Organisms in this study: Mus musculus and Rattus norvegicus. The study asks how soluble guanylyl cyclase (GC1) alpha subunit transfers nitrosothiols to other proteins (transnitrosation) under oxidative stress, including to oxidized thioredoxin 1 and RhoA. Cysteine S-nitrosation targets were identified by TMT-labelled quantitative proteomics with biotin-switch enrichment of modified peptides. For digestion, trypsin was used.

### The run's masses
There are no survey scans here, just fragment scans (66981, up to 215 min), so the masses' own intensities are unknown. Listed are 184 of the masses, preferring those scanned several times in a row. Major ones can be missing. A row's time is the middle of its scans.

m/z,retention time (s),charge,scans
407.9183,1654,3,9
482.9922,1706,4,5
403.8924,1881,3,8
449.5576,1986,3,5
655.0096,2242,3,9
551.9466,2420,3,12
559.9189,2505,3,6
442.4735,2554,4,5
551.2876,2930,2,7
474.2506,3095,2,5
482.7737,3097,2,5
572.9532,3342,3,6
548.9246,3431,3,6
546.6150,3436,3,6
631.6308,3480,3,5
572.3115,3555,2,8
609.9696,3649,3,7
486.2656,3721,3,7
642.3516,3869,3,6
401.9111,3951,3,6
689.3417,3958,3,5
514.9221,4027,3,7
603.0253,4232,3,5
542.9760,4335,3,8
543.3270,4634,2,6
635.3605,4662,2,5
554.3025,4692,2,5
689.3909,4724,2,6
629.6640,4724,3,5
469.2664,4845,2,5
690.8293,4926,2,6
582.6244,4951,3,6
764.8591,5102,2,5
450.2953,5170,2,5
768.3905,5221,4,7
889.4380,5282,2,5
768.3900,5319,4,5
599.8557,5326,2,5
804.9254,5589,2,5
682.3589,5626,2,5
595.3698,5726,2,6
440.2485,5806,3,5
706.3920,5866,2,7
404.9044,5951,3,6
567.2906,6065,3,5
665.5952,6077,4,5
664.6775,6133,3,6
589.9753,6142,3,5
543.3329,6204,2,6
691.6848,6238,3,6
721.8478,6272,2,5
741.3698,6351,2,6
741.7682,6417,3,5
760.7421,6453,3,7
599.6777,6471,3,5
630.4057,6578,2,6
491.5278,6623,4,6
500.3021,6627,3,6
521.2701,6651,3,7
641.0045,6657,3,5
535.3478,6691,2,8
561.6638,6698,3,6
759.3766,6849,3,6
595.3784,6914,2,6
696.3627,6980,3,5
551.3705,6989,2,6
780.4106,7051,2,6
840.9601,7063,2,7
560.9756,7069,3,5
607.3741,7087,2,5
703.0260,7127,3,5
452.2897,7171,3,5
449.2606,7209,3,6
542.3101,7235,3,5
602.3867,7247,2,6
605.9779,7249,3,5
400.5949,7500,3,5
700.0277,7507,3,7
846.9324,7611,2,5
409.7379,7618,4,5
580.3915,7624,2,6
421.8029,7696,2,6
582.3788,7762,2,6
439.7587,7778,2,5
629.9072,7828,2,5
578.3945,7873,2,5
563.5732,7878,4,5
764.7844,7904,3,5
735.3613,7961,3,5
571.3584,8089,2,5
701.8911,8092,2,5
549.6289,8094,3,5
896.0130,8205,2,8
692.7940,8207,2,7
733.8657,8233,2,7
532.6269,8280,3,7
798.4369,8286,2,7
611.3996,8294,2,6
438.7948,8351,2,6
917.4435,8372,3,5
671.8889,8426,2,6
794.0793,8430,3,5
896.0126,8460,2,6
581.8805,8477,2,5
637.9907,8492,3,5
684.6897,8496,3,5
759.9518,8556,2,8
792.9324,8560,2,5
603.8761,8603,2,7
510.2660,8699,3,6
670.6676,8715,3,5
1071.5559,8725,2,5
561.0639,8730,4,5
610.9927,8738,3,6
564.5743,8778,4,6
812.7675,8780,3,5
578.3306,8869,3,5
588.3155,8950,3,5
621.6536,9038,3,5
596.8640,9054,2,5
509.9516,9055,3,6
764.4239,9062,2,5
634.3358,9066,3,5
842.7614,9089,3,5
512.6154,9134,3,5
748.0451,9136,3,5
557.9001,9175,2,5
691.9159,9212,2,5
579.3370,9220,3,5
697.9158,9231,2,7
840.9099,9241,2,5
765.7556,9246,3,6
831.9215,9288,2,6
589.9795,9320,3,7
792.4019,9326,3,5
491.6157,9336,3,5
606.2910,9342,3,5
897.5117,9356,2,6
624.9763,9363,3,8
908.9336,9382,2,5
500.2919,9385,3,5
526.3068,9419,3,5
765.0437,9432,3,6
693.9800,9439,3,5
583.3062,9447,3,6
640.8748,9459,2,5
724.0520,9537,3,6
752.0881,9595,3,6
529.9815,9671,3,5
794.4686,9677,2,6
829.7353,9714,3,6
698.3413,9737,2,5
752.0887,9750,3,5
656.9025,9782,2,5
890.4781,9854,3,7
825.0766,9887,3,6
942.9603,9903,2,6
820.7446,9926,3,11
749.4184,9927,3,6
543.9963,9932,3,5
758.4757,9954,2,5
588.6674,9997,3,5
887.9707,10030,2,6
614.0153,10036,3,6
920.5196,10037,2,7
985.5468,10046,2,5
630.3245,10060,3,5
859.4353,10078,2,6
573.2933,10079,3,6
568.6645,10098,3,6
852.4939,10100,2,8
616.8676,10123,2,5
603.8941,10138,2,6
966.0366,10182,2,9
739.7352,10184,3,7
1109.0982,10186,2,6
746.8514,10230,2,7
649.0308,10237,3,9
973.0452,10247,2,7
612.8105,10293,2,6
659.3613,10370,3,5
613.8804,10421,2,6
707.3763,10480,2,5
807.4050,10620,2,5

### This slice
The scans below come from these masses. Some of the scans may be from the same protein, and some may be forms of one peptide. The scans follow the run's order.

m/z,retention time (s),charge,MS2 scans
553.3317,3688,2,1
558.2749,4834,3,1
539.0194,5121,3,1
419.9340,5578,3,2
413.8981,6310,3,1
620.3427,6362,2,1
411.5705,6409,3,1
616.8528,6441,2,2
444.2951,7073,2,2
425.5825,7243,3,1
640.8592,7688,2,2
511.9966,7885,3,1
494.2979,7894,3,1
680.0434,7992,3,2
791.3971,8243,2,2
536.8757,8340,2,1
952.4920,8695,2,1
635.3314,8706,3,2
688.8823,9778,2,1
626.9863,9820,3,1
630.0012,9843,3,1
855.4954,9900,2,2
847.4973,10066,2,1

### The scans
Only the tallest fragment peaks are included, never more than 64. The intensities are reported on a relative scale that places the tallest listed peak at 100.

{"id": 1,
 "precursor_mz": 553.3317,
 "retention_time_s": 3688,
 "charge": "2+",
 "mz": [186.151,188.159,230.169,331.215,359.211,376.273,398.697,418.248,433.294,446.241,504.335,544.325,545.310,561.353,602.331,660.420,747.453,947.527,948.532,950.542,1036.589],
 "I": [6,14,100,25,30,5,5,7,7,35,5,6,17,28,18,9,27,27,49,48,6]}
Annotation: 376.273 -> y1 +K[+229.1629], 433.294 -> y2 +G, 504.335 -> y3 +A, 561.353 -> y4 +G, 660.420 -> y5 +V, 747.453 -> y6 +S, 359.211 -> b1 +[+229.1629]-E, 446.241 -> b2 +S, 545.310 -> b3 +V, 602.331 -> b4 +G, 331.215 -> a1, 418.248 -> a2, 544.325 -> p-18^2, 230.169 -> intact tag
Rank 1: [+229.1629]-ESVGAGK[+229.1629]
Estimated confidence: secure, 99%
Next best: none in contention

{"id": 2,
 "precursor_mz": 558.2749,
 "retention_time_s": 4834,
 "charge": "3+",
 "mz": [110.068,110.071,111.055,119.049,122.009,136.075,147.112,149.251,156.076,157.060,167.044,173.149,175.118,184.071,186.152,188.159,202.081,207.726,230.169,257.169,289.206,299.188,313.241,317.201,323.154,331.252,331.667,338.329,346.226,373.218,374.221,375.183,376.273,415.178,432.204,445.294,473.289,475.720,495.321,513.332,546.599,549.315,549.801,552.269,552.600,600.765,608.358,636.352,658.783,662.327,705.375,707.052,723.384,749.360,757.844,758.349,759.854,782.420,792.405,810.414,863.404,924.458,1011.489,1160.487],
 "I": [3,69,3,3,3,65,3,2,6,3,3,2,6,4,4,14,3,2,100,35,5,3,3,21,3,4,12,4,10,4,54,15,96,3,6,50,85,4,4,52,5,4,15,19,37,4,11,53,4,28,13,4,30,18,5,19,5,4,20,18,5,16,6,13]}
Annotation: 376.273 -> y1 +K[+229.1629], 513.332 -> y2 +H, 257.169 -> y2^2, 662.327 -> y3 +C[+45.9877], 331.667 -> y3^2, 749.360 -> y4 +S, 375.183 -> y4^2, 863.404 -> y5 +N, 432.204 -> y5^2, 475.720 -> y6^2 +S, 600.765 -> y8^2 +YS, 317.201 -> b1 +[+229.1629]-S, 374.221 -> b2 +G, 473.289 -> b3 +V, 636.352 -> b4 +Y, 723.384 -> b5 +S, 810.414 -> b6 +S, 924.458 -> b7 +N, 1011.489 -> b8 +S, 1160.487 -> b9 +C[+45.9877], 495.321 -> y2-18, 323.154 -> y3-17^2, 705.375 -> b5-18, 792.405 -> b6-18, 289.206 -> a1, 346.226 -> a2, 445.294 -> a3, 608.358 -> a4, 782.420 -> a6, 552.269 -> p-18^3, 552.600 -> p-17^3, 184.071 -> internal SN-18, 202.081 -> internal SN, 110.071 -> imm. H, 136.075 -> imm. Y, 230.169 -> intact tag
Rank 1: [+229.1629]-SGVYSSNSC[+45.9877]HK[+229.1629]
Estimated confidence: secure, 99%
Next best: none in contention

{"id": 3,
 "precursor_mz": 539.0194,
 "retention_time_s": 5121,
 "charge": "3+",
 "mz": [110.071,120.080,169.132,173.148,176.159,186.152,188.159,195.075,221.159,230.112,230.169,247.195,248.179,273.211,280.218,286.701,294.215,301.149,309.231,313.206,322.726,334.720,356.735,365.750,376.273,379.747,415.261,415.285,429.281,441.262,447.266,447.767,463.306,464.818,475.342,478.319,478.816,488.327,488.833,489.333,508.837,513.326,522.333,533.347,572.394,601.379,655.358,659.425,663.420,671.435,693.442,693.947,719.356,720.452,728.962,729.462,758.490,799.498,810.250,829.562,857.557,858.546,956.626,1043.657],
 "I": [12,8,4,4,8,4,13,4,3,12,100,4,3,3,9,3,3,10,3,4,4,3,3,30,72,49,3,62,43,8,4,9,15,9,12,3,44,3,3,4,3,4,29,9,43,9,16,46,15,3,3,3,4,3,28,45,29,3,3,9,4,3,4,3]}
Annotation: 376.273 -> y1 +K[+229.1629], 475.342 -> y2 +V, 572.394 -> y3 +P, 286.701 -> y3^2, 659.425 -> y4 +S, 294.215 -> b1^2 +[+229.1629]-K[+229.1629], 322.726 -> b2^2 +G, 758.490 -> b3 +N, 379.747 -> b3^2, 857.557 -> b4 +V, 429.281 -> b4^2, 956.626 -> b5 +V, 478.816 -> b5^2, 1043.657 -> b6 +S, 522.333 -> b6^2, 513.326 -> b6-18^2, 829.562 -> a4, 533.347 -> p-17^3, 230.169 -> intact tag
Rank 1: [+229.1629]-K[+229.1629]GNVVSPVK[+229.1629]
Estimated confidence: secure, 99%
Next best: none in contention

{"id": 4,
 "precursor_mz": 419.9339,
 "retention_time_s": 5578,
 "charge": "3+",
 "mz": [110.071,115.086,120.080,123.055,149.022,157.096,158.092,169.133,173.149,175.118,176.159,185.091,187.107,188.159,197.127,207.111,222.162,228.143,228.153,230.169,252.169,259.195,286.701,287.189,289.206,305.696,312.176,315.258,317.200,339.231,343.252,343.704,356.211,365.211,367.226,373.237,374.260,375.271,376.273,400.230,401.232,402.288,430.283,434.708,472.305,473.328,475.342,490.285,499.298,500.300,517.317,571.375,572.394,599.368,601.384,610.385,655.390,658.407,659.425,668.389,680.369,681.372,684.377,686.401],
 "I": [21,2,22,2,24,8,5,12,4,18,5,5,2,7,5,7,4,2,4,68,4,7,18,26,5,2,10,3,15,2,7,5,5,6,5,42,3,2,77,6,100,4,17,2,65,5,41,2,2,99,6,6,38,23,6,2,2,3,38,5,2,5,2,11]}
Compared with scan 3, this peptide measures about 357.26 Da lighter. Recurring here: scan 3's y1, y2, y3, y3^2 and y4. Moved by the same mass: that scan's b3 to 401.232 (b2 here), b4 to 500.300 (b3 here), b5 to 599.368 (b4 here), b6 to 686.401 (b5 here).
Annotation: 376.273 -> y1 +K[+229.1629], 475.342 -> y2 +V, 572.394 -> y3 +P, 286.701 -> y3^2, 659.425 -> y4 +S, 287.189 -> b1 +[+229.1629]-G, 401.232 -> b2 +N, 500.300 -> b3 +V, 599.368 -> b4 +V, 686.401 -> b5 +S, 668.389 -> b5-18, 259.195 -> a1, 373.237 -> a2, 472.305 -> a3, 571.375 -> a4, 658.407 -> a5, 157.096 -> internal SP-28, 169.133 -> internal PV-28, 185.091 -> internal SP, 187.107 -> internal VS, 197.127 -> internal PV, 230.169 -> intact tag
Rank 1: [+229.1629]-GNVVSPVK[+229.1629]
Estimated confidence: secure, 99%
Next best: none in contention

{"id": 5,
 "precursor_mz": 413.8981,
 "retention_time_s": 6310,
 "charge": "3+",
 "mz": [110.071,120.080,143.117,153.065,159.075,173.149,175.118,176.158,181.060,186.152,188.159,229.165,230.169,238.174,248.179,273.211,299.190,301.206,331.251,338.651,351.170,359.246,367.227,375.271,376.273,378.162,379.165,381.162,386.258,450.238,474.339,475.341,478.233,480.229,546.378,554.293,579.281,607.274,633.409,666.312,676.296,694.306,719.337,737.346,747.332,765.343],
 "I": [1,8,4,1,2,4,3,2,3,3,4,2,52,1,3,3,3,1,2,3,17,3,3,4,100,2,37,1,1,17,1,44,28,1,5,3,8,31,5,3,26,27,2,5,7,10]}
Annotation: 376.273 -> y1 +K[+229.1629], 475.341 -> y2 +V, 238.174 -> y2^2, 546.378 -> y3 +A, 633.409 -> y4 +S, 379.165 -> b1 +[+229.1629]-C[+45.9877], 478.233 -> b2 +V, 607.274 -> b3 +E, 694.306 -> b4 +S, 765.343 -> b5 +A, 359.246 -> y1-17, 676.296 -> b4-18, 747.332 -> b5-18, 351.170 -> a1, 450.238 -> a2, 579.281 -> a3, 666.312 -> a4, 737.346 -> a5, 159.075 -> internal SA, 230.169 -> intact tag
Rank 1: [+229.1629]-C[+45.9877]VESAVK[+229.1629]
Estimated confidence: secure, 99%
Next best: none in contention

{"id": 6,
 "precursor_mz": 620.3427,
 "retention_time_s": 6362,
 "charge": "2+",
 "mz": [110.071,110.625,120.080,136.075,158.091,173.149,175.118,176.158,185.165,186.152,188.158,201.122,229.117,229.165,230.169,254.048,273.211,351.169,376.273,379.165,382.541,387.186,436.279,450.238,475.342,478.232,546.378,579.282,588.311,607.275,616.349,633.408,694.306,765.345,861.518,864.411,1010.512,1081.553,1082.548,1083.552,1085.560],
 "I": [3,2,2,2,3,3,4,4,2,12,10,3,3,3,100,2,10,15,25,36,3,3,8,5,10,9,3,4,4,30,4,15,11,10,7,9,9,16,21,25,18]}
Same neutral mass as scan 5, in a different charge state. Shared peaks include scan 5's b2, b3, b4, b5, y1, y2, y3 and y4.
Annotation: 376.273 -> y1 +K[+229.1629], 475.342 -> y2 +V, 546.378 -> y3 +A, 633.408 -> y4 +S, 861.518 -> y6 +VE, 379.165 -> b1 +[+229.1629]-C[+45.9877], 478.232 -> b2 +V, 607.275 -> b3 +E, 694.306 -> b4 +S, 765.345 -> b5 +A, 864.411 -> b6 +V, 351.169 -> a1, 450.238 -> a2, 579.282 -> a3, 201.122 -> internal VE-28, 229.117 -> internal VE, 387.186 -> internal VESA, 230.169 -> intact tag
Rank 1: [+229.1629]-C[+45.9877]VESAVK[+229.1629]
Estimated confidence: secure, 99%
Next best: none in contention

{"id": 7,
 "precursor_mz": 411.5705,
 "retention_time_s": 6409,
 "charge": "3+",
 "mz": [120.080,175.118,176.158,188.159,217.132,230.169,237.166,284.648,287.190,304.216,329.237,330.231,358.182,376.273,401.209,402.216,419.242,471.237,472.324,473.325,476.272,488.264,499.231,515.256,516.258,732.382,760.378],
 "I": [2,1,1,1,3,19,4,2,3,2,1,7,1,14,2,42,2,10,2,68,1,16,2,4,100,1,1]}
Annotation: 376.273 -> y1 +K[+229.1629], 473.325 -> y2 +P, 237.166 -> y2^2, 287.190 -> b1 +[+229.1629]-G, 402.216 -> b2 +D, 516.258 -> b3 +N, 760.378 -> b5 +PF, 499.231 -> b3-17, 488.264 -> a3, 732.382 -> a5, 120.080 -> imm. F, 230.169 -> intact tag
Rank 1: [+229.1629]-GDNPFPK[+229.1629]
Estimated confidence: secure, 99%
Next best: none in contention

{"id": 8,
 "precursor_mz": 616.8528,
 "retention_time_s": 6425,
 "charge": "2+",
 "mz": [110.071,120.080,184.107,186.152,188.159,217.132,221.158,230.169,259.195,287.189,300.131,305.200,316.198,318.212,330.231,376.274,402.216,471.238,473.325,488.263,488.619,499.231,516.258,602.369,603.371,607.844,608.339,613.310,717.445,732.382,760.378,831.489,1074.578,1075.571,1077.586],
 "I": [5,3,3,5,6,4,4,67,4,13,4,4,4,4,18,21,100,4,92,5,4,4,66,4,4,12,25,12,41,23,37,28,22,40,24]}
Same neutral mass as scan 7, in a different charge state and at about the same time. Recurring here: that scan's b1, b2, b3, b5, y1 and y2.
Annotation: 376.274 -> y1 +K[+229.1629], 473.325 -> y2 +P, 717.445 -> y4 +PF, 831.489 -> y5 +N, 287.189 -> b1 +[+229.1629]-G, 402.216 -> b2 +D, 516.258 -> b3 +N, 613.310 -> b4 +P, 760.378 -> b5 +F, 603.371 -> y3-17, 499.231 -> b3-17, 259.195 -> a1, 488.263 -> a3, 732.382 -> a5, 607.844 -> p-18^2, 608.339 -> p-17^2, 120.080 -> imm. F, 230.169 -> intact tag
Rank 1: [+229.1629]-GDNPFPK[+229.1629]
Estimated confidence: secure, 99%
Next best: none in contention

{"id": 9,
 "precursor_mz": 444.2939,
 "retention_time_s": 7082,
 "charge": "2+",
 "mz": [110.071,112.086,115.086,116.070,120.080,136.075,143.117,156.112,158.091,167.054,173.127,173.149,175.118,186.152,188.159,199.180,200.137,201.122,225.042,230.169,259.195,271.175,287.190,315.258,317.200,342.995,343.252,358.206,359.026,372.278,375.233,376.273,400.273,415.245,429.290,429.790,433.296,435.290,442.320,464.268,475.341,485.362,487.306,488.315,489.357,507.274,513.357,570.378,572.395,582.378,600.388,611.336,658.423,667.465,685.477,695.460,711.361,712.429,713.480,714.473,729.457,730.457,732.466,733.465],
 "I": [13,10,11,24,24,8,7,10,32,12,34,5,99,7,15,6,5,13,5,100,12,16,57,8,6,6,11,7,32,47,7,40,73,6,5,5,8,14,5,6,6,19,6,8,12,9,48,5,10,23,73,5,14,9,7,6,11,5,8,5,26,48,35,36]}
Annotation: none made
Rank 1: unassigned

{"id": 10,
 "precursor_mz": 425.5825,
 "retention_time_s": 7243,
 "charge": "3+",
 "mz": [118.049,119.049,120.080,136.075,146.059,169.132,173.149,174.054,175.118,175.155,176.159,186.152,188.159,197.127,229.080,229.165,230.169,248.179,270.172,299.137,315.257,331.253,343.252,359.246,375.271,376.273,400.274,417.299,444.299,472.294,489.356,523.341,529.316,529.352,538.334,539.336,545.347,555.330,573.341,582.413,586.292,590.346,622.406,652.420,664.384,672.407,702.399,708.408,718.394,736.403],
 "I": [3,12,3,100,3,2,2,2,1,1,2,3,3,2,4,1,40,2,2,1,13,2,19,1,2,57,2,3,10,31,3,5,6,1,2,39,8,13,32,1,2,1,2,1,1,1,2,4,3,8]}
Annotation: none made
Rank 1: unidentified

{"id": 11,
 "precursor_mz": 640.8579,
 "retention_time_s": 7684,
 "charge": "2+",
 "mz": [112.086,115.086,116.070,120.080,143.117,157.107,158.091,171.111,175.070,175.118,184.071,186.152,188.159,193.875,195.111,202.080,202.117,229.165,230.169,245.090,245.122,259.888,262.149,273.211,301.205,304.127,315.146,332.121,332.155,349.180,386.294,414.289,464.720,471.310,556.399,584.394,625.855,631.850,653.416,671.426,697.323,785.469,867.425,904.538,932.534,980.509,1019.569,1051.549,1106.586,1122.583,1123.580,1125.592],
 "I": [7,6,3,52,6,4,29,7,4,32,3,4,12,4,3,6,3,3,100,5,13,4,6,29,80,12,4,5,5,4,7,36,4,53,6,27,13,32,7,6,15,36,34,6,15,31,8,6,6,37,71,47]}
Annotation: 175.118 -> y1 +R, 262.149 -> y2 +S, 349.180 -> y3 +S, 697.323 -> y6 +SNF, 867.425 -> y8 +GL, 980.509 -> y9 +L, 301.205 -> b1 +[+229.1629]-A, 414.289 -> b2 +L, 471.310 -> b3 +G, 584.394 -> b4 +L, 671.426 -> b5 +S, 785.469 -> b6 +N, 932.534 -> b7 +F, 1019.569 -> b8 +S, 157.107 -> y1-18, 158.091 -> y1-17, 245.122 -> y2-17, 332.155 -> y3-17, 653.416 -> b5-18, 273.211 -> a1, 386.294 -> a2, 556.399 -> a4, 904.538 -> a7, 631.850 -> p-18^2, 143.117 -> internal LG-28, 171.111 -> internal LG, 175.070 -> internal SS, 184.071 -> internal SN-18, 202.080 -> internal SN, 112.086 -> imm. R-17, 120.080 -> imm. F, 230.169 -> intact tag
Rank 1: [+229.1629]-ALGLSNFSSR
Estimated confidence: secure, 99%
Next best: none in contention

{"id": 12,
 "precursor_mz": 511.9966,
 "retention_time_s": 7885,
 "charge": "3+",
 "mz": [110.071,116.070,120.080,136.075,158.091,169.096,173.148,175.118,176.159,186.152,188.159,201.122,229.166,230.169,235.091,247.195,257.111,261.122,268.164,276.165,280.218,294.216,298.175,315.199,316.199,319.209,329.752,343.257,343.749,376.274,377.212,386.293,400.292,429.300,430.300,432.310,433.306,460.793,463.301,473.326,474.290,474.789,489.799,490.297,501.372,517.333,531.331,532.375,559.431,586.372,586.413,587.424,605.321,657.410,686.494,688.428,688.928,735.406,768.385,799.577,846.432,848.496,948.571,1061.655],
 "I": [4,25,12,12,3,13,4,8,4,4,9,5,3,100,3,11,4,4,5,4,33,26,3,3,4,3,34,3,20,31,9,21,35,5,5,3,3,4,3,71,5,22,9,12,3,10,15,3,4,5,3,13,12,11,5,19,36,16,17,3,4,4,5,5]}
Annotation: 376.274 -> y1 +K[+229.1629], 473.326 -> y2 +P, 586.413 -> y3 +I, 735.406 -> y4 +C[+45.9877], 848.496 -> y5 +I, 587.424 -> b1 +[+229.1629]-K[+229.1629], 294.216 -> b1^2, 686.494 -> b2 +V, 343.749 -> b2^2, 799.577 -> b3 +I, 400.292 -> b3^2, 948.571 -> b4 +C[+45.9877], 474.789 -> b4^2, 1061.655 -> b5 +I, 531.331 -> b5^2, 559.431 -> a1, 230.169 -> intact tag
Rank 1: [+229.1629]-K[+229.1629]VIC[+45.9877]IPK[+229.1629]
Estimated confidence: secure, 99%
Next best: none in contention

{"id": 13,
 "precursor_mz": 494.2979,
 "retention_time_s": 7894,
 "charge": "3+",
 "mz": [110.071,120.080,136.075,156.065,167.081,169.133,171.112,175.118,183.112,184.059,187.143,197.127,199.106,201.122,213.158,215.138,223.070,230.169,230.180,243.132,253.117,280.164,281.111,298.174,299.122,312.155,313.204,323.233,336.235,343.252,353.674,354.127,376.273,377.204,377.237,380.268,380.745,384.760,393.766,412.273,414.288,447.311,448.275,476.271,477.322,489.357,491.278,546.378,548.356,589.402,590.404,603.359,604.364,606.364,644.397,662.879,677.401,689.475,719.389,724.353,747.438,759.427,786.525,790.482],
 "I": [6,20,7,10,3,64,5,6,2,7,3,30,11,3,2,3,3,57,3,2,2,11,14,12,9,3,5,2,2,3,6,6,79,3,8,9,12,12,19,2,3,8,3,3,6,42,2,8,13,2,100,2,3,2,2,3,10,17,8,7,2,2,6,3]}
Annotation: none made
Rank 1: unassigned

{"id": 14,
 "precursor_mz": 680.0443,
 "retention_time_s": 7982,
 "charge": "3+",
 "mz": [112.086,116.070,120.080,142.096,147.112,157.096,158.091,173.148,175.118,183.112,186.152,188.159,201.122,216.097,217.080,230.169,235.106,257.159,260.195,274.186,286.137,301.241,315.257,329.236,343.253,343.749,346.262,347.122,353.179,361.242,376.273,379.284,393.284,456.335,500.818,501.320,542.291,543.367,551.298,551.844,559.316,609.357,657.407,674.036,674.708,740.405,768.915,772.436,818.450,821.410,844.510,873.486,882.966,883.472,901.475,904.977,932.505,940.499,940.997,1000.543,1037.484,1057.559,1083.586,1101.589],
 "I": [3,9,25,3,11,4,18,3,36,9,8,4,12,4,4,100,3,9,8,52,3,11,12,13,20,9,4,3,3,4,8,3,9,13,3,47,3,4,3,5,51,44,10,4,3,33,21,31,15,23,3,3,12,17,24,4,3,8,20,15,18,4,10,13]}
Annotation: 175.118 -> y1 +R, 274.186 -> y2 +V, 559.316 -> y5 +GVE, 821.410 -> y7 +FD, 1037.484 -> y9 +TD, 329.236 -> b1 +[+229.1629]-V, 343.749 -> b2^2 +K[+229.1629], 393.284 -> b3^2 +V, 501.320 -> b5^2 +TD, 551.844 -> b6^2 +T, 609.357 -> b7^2 +D, 740.405 -> b9^2 +FD, 768.915 -> b10^2 +G, 818.450 -> b11^2 +V, 882.966 -> b12^2 +E, 932.505 -> b13^2 +V, 158.091 -> y1-17, 257.159 -> y2-17, 542.291 -> y5-17, 301.241 -> a1, 674.036 -> p-18^3, 157.096 -> internal GV, 183.112 -> internal VT-18, 201.122 -> internal VT, 217.080 -> internal TD, 286.137 -> internal GVE, 112.086 -> imm. R-17, 120.080 -> imm. F, 230.169 -> intact tag, 883.472 -> b12^2+i
Rank 1: [+229.1629]-VK[+229.1629]VTDTDFDGVEVR
Estimated confidence: secure, 99%
Next best: none in contention

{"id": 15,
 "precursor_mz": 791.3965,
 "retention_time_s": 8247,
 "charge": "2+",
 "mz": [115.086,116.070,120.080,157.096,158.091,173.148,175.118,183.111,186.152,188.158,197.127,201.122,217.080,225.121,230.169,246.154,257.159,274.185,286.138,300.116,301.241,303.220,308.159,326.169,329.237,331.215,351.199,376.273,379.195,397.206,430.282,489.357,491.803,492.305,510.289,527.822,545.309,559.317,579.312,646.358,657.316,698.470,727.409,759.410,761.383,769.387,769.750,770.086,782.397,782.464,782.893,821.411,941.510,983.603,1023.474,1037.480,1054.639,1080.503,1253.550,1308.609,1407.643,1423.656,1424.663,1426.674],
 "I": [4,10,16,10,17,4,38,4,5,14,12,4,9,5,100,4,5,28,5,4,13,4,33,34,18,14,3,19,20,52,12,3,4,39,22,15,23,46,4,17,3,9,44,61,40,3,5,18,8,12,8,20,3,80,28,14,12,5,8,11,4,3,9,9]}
Compared with scan 14, this peptide measures about 456.33 Da lighter. The peaks in common include that scan's b1, y1, y2, y5, y7 and y9.
Annotation: 175.118 -> y1 +R, 274.185 -> y2 +V, 559.317 -> y5 +GVE, 821.411 -> y7 +FD, 1037.480 -> y9 +TD, 1253.550 -> y11 +TD, 329.237 -> b1 +[+229.1629]-V, 430.282 -> b2 +T, 545.309 -> b3 +D, 646.358 -> b4 +T, 761.383 -> b5 +D, 1023.474 -> b7 +FD, 1080.503 -> b8 +G, 1308.609 -> b10 +VE, 158.091 -> y1-17, 257.159 -> y2-17, 657.316 -> y6-17, 301.241 -> a1, 782.397 -> p-18^2, 286.138 -> internal GVE, 120.080 -> imm. F, 230.169 -> intact tag, 782.893 -> p-18^2+i
Rank 1: [+229.1629]-VTDTDFDGVEVR
Estimated confidence: secure, 99%
Next best: none in contention

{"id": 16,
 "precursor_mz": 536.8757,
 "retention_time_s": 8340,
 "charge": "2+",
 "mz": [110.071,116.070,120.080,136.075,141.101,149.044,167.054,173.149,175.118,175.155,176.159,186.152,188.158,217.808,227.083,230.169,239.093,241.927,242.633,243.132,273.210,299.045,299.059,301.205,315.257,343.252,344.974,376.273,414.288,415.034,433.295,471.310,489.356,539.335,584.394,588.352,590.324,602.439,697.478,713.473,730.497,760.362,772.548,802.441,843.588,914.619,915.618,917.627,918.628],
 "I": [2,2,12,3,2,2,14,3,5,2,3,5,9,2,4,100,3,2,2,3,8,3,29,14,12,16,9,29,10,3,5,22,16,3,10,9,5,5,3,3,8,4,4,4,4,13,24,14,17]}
Annotation: none made
Rank 1: unidentified

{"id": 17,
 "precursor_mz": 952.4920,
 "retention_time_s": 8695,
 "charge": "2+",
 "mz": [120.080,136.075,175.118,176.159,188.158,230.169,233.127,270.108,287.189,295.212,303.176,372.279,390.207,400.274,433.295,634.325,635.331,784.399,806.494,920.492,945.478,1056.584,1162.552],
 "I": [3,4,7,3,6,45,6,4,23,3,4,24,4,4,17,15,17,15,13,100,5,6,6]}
Annotation: 433.295 -> y2 +GK[+229.1629], 806.494 -> y5 +PYI, 1056.584 -> y7 +SY, 287.189 -> b1 +[+229.1629]-G, 400.274 -> b2 +I, 784.399 -> b6-64, 372.279 -> a2, 920.492 -> p-64^2, 136.075 -> imm. Y, 230.169 -> intact tag
Rank 1: [+229.1629]-GIM[+15.9949]GEDSYPYIGK[+229.1629]
Estimated confidence: probable, 90%
Next best: none in contention

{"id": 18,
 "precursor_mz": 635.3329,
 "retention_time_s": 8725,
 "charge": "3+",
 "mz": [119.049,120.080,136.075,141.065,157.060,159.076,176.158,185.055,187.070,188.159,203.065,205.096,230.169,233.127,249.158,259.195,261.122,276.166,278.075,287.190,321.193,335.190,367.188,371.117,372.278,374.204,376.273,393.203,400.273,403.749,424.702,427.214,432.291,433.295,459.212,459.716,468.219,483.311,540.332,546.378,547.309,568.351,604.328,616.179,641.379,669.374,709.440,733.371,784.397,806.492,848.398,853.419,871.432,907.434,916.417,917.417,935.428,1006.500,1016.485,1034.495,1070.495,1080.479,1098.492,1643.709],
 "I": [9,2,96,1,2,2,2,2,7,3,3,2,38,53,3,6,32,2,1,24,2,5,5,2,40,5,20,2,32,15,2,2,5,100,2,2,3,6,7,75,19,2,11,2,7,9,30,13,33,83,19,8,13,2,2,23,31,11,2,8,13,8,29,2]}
Same neutral mass as scan 17, in a different charge state. Shared peaks include scan 17's b1, b2, y2 and y5.
Annotation: 376.273 -> y1 +K[+229.1629], 433.295 -> y2 +G, 546.378 -> y3 +I, 709.440 -> y4 +Y, 806.492 -> y5 +P, 403.749 -> y5^2, 287.190 -> b1 +[+229.1629]-G, 400.273 -> b2 +I, 547.309 -> b3 +M[+15.9949], 604.328 -> b4 +G, 733.371 -> b5 +E, 848.398 -> b6 +D, 935.428 -> b7 +S, 1098.492 -> b8 +Y, 483.311 -> b3-64, 540.332 -> b4-64, 669.374 -> b5-64, 784.397 -> b6-64, 871.432 -> b7-64, 917.417 -> b7-18, 1034.495 -> b8-64, 1080.479 -> b8-18, 259.195 -> a1, 372.278 -> a2, 907.434 -> a7, 1070.495 -> a8, 159.076 -> internal GE-28, 185.055 -> internal DS-18, 187.070 -> internal GE, 203.065 -> internal DS, 233.127 -> internal YP-28, 261.122 -> internal YP, 374.204 -> internal PYI, 136.075 -> imm. Y, 230.169 -> intact tag
Rank 1: [+229.1629]-GIM[+15.9949]GEDSYPYIGK[+229.1629]
Estimated confidence: secure, 99%
Next best: none in contention

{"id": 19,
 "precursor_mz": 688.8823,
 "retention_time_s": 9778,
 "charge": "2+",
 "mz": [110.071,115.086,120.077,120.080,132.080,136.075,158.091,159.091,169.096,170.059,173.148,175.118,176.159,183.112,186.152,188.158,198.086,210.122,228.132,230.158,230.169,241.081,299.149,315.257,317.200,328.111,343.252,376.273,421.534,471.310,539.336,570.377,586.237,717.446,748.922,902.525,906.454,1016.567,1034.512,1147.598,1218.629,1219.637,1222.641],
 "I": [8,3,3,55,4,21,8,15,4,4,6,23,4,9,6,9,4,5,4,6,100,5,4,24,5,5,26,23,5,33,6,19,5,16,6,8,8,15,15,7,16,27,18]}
Annotation: 175.118 -> y1 +R, 906.454 -> y7, 1034.512 -> y8 +Q, 343.252 -> b1 +[+229.1629]-L, 471.310 -> b2 +Q, 570.377 -> b3 +V, 717.446 -> b4 +F, 902.525 -> b6 +AN, 1016.567 -> b7 +N, 158.091 -> y1-17, 315.257 -> a1, 228.132 -> internal QV, 120.080 -> imm. F, 159.091 -> imm. W, 230.169 -> intact tag
Rank 1: [+229.1629]-LQVFANNWR
Estimated confidence: secure, 99%
Next best: none in contention

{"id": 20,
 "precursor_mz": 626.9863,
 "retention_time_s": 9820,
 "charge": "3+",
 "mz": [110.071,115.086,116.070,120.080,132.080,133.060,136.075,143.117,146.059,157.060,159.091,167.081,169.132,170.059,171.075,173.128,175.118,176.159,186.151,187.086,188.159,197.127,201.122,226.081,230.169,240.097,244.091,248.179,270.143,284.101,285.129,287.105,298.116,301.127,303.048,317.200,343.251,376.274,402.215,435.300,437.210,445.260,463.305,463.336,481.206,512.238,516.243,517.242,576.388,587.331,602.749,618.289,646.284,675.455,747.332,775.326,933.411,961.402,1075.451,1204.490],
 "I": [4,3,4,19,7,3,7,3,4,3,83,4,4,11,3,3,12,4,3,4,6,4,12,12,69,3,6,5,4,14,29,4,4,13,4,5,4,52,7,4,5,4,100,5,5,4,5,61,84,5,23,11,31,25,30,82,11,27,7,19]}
Annotation: 376.274 -> y1 +K[+229.1629], 463.305 -> y2 +S, 576.388 -> y3 +L, 675.455 -> y4 +V, 402.215 -> b2 +[+229.1629]-GD, 517.242 -> b3 +D, 646.284 -> b4 +E, 775.326 -> b5 +E, 961.402 -> b6 +W, 1075.451 -> b7 +N, 1204.490 -> b8 +E, 618.289 -> a4, 747.332 -> a5, 933.411 -> a6, 173.128 -> internal LS-28, 201.122 -> internal LS, 226.081 -> internal NE-18, 244.091 -> internal NE, 301.127 -> internal WN, 159.091 -> imm. W, 230.169 -> intact tag
Rank 1: [+229.1629]-GDDEEWNEVLSK[+229.1629]
Estimated confidence: secure, 99%
Next best: none in contention

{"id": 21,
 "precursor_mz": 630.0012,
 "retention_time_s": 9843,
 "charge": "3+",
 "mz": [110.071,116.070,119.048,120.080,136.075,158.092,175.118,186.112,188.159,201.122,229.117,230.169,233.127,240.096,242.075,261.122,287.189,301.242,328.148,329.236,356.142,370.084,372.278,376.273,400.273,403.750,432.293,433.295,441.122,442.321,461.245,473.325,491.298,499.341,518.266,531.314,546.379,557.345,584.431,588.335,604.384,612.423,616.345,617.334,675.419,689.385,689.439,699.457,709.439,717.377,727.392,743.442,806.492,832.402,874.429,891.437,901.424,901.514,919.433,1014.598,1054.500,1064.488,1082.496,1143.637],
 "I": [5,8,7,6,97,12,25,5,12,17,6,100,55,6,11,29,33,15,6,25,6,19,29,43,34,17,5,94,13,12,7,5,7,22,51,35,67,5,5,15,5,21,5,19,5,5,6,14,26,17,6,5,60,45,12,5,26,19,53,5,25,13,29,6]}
Relative to scan 17, this peptide measures about 15.99 Da lighter. The peaks in common include that scan's b1, b2, y2 and y5.
Annotation: 376.273 -> y1 +K[+229.1629], 433.295 -> y2 +G, 546.379 -> y3 +I, 709.439 -> y4 +Y, 806.492 -> y5 +P, 403.750 -> y5^2, 287.189 -> b1 +[+229.1629]-G, 400.273 -> b2 +I, 531.314 -> b3 +M, 588.335 -> b4 +G, 717.377 -> b5 +E, 832.402 -> b6 +D, 919.433 -> b7 +S, 1082.496 -> b8 +Y, 901.424 -> b7-18, 1064.488 -> b8-18, 372.278 -> a2, 689.385 -> a5, 891.437 -> a7, 1054.500 -> a8, 233.127 -> internal YP-28, 261.122 -> internal YP, 136.075 -> imm. Y, 230.169 -> intact tag
Rank 1: [+229.1629]-GIMGEDSYPYIGK[+229.1629]
Estimated confidence: secure, 99%
Next best: none in contention

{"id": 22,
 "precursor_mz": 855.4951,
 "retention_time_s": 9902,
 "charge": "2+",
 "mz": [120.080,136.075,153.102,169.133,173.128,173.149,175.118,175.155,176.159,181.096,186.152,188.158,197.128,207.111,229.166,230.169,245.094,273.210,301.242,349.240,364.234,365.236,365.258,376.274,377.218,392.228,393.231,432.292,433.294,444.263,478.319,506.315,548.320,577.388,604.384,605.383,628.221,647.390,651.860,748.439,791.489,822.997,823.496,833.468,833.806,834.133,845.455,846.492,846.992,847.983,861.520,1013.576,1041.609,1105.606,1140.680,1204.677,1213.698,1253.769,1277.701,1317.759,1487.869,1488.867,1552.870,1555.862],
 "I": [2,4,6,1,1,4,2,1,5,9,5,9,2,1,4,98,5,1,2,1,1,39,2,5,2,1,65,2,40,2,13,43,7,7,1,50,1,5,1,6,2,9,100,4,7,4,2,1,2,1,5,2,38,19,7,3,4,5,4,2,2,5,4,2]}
Annotation: 376.274 -> y1 +K[+229.1629], 433.294 -> y2 +G, 548.320 -> y3 +D, 647.390 -> y4 +V, 748.439 -> y5 +T, 861.520 -> y6 +I, 1105.606 -> y8 +PM[+15.9949], 1204.677 -> y9 +V, 1317.759 -> y10 +I, 393.231 -> b1 +[+229.1629]-Y, 506.315 -> b2 +I, 605.383 -> b3 +V, 1277.701 -> b9, 1041.609 -> y8-64, 1140.680 -> y9-64, 1253.769 -> y10-64, 1213.698 -> b9-64, 365.236 -> a1, 478.319 -> a2, 577.388 -> a3, 823.496 -> p-64^2, 846.492 -> p-18^2, 169.133 -> internal VP-28, 197.128 -> internal VP, 245.094 -> internal PM[+15.9949], 136.075 -> imm. Y, 230.169 -> intact tag, 846.992 -> p-18^2+i
Rank 1: [+229.1629]-YIVPM[+15.9949]ITVDGK[+229.1629]
Estimated confidence: secure, 99%
Next best: none in contention

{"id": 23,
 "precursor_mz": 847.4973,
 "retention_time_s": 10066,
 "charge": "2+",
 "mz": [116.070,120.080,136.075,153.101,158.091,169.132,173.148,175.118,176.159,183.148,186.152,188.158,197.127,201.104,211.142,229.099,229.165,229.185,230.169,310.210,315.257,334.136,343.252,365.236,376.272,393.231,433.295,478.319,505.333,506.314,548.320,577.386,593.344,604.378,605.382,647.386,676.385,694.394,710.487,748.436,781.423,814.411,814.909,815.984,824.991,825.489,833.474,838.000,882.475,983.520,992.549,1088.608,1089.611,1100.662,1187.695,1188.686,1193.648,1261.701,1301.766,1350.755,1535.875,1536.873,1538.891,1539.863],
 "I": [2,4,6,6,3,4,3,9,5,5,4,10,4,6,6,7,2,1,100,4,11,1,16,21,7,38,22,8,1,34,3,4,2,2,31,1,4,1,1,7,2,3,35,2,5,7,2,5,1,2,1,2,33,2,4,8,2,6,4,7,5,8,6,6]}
Relative to scan 22, the neutral mass is about 16.00 Da lighter. Shared peaks include scan 22's b1, b2, b3, y1, y2, y3, y4 and y5. Moved by the same mass: that scan's b9 to 1261.701, y8 to 1089.611, y9 to 1188.686, y10 to 1301.766.
Annotation: 376.272 -> y1 +K[+229.1629], 433.295 -> y2 +G, 548.320 -> y3 +D, 647.386 -> y4 +V, 748.436 -> y5 +T, 992.549 -> y7 +MI, 1089.611 -> y8 +P, 1188.686 -> y9 +V, 1301.766 -> y10 +I, 393.231 -> b1 +[+229.1629]-Y, 506.314 -> b2 +I, 605.382 -> b3 +V, 833.474 -> b5 +PM, 1261.701 -> b9, 365.236 -> a1, 478.319 -> a2, 577.386 -> a3, 169.132 -> internal VP-28, 197.127 -> internal VP, 201.104 -> internal PM-28, 229.099 -> internal PM, 310.210 -> internal IVP, 136.075 -> imm. Y, 230.169 -> intact tag
Rank 1: [+229.1629]-YIVPMITVDGK[+229.1629]
Estimated confidence: secure, 99%
Next best: none in contention

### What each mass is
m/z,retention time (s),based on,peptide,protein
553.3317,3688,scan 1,[+229.1629]-ESVGAGK[+229.1629],Akr1a1
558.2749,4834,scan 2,[+229.1629]-SGVYSSNSC[+45.9877]HK[+229.1629],Ctsh
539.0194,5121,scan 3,[+229.1629]-K[+229.1629]GNVVSPVK[+229.1629],Ctsh
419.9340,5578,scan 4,[+229.1629]-GNVVSPVK[+229.1629],Ctsh
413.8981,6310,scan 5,[+229.1629]-C[+45.9877]VESAVK[+229.1629],Gsta3
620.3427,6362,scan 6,[+229.1629]-C[+45.9877]VESAVK[+229.1629],Gsta3
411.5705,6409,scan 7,[+229.1629]-GDNPFPK[+229.1629],Akr1a1
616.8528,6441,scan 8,[+229.1629]-GDNPFPK[+229.1629],Akr1a1
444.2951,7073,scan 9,unlabelled,-
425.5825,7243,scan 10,unlabelled,-
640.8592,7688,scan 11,[+229.1629]-ALGLSNFSSR,Akr1a1
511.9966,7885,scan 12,[+229.1629]-K[+229.1629]VIC[+45.9877]IPK[+229.1629],Akr1a1
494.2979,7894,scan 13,unlabelled,-
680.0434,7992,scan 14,[+229.1629]-VK[+229.1629]VTDTDFDGVEVR,Nceh1
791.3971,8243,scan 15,[+229.1629]-VTDTDFDGVEVR,Nceh1
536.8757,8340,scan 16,unlabelled,-
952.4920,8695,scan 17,[+229.1629]-GIM[+15.9949]GEDSYPYIGK[+229.1629],Ctsh
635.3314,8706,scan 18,[+229.1629]-GIM[+15.9949]GEDSYPYIGK[+229.1629],Ctsh
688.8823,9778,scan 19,[+229.1629]-LQVFANNWR,Ctsh
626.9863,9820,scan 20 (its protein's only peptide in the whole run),[+229.1629]-GDDEEWNEVLSK[+229.1629],Nat10 (rests on one peptide)
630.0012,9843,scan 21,[+229.1629]-GIMGEDSYPYIGK[+229.1629],Ctsh
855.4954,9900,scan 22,[+229.1629]-YIVPM[+15.9949]ITVDGK[+229.1629],Akr1a1
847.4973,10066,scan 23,[+229.1629]-YIVPMITVDGK[+229.1629],Akr1a1

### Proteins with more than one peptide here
- Scans 1, 7, 8, 11, 12, 22 and 23: 5 peptides of Aldo-keto reductase family 1 member A1 (Akr1a1, P51635, Rattus norvegicus). These scans cover residues 62-68, 121-127, 158-167, 257-263 and 298-308 of its 325 residues.
- Scans 2, 3, 4, 17, 18, 19 and 21: 5 peptides of Pro-cathepsin H (Ctsh, P00786, Rattus norvegicus). These scans cover residues 53-61, 123-131, 196-208 and 262-272 of its 333 residues.
- Scans 14 and 15: 2 peptides of Neutral cholesterol ester hydrolase 1 (Nceh1, B2GV54, Rattus norvegicus). These scans cover residues 80-93 of its 408 residues.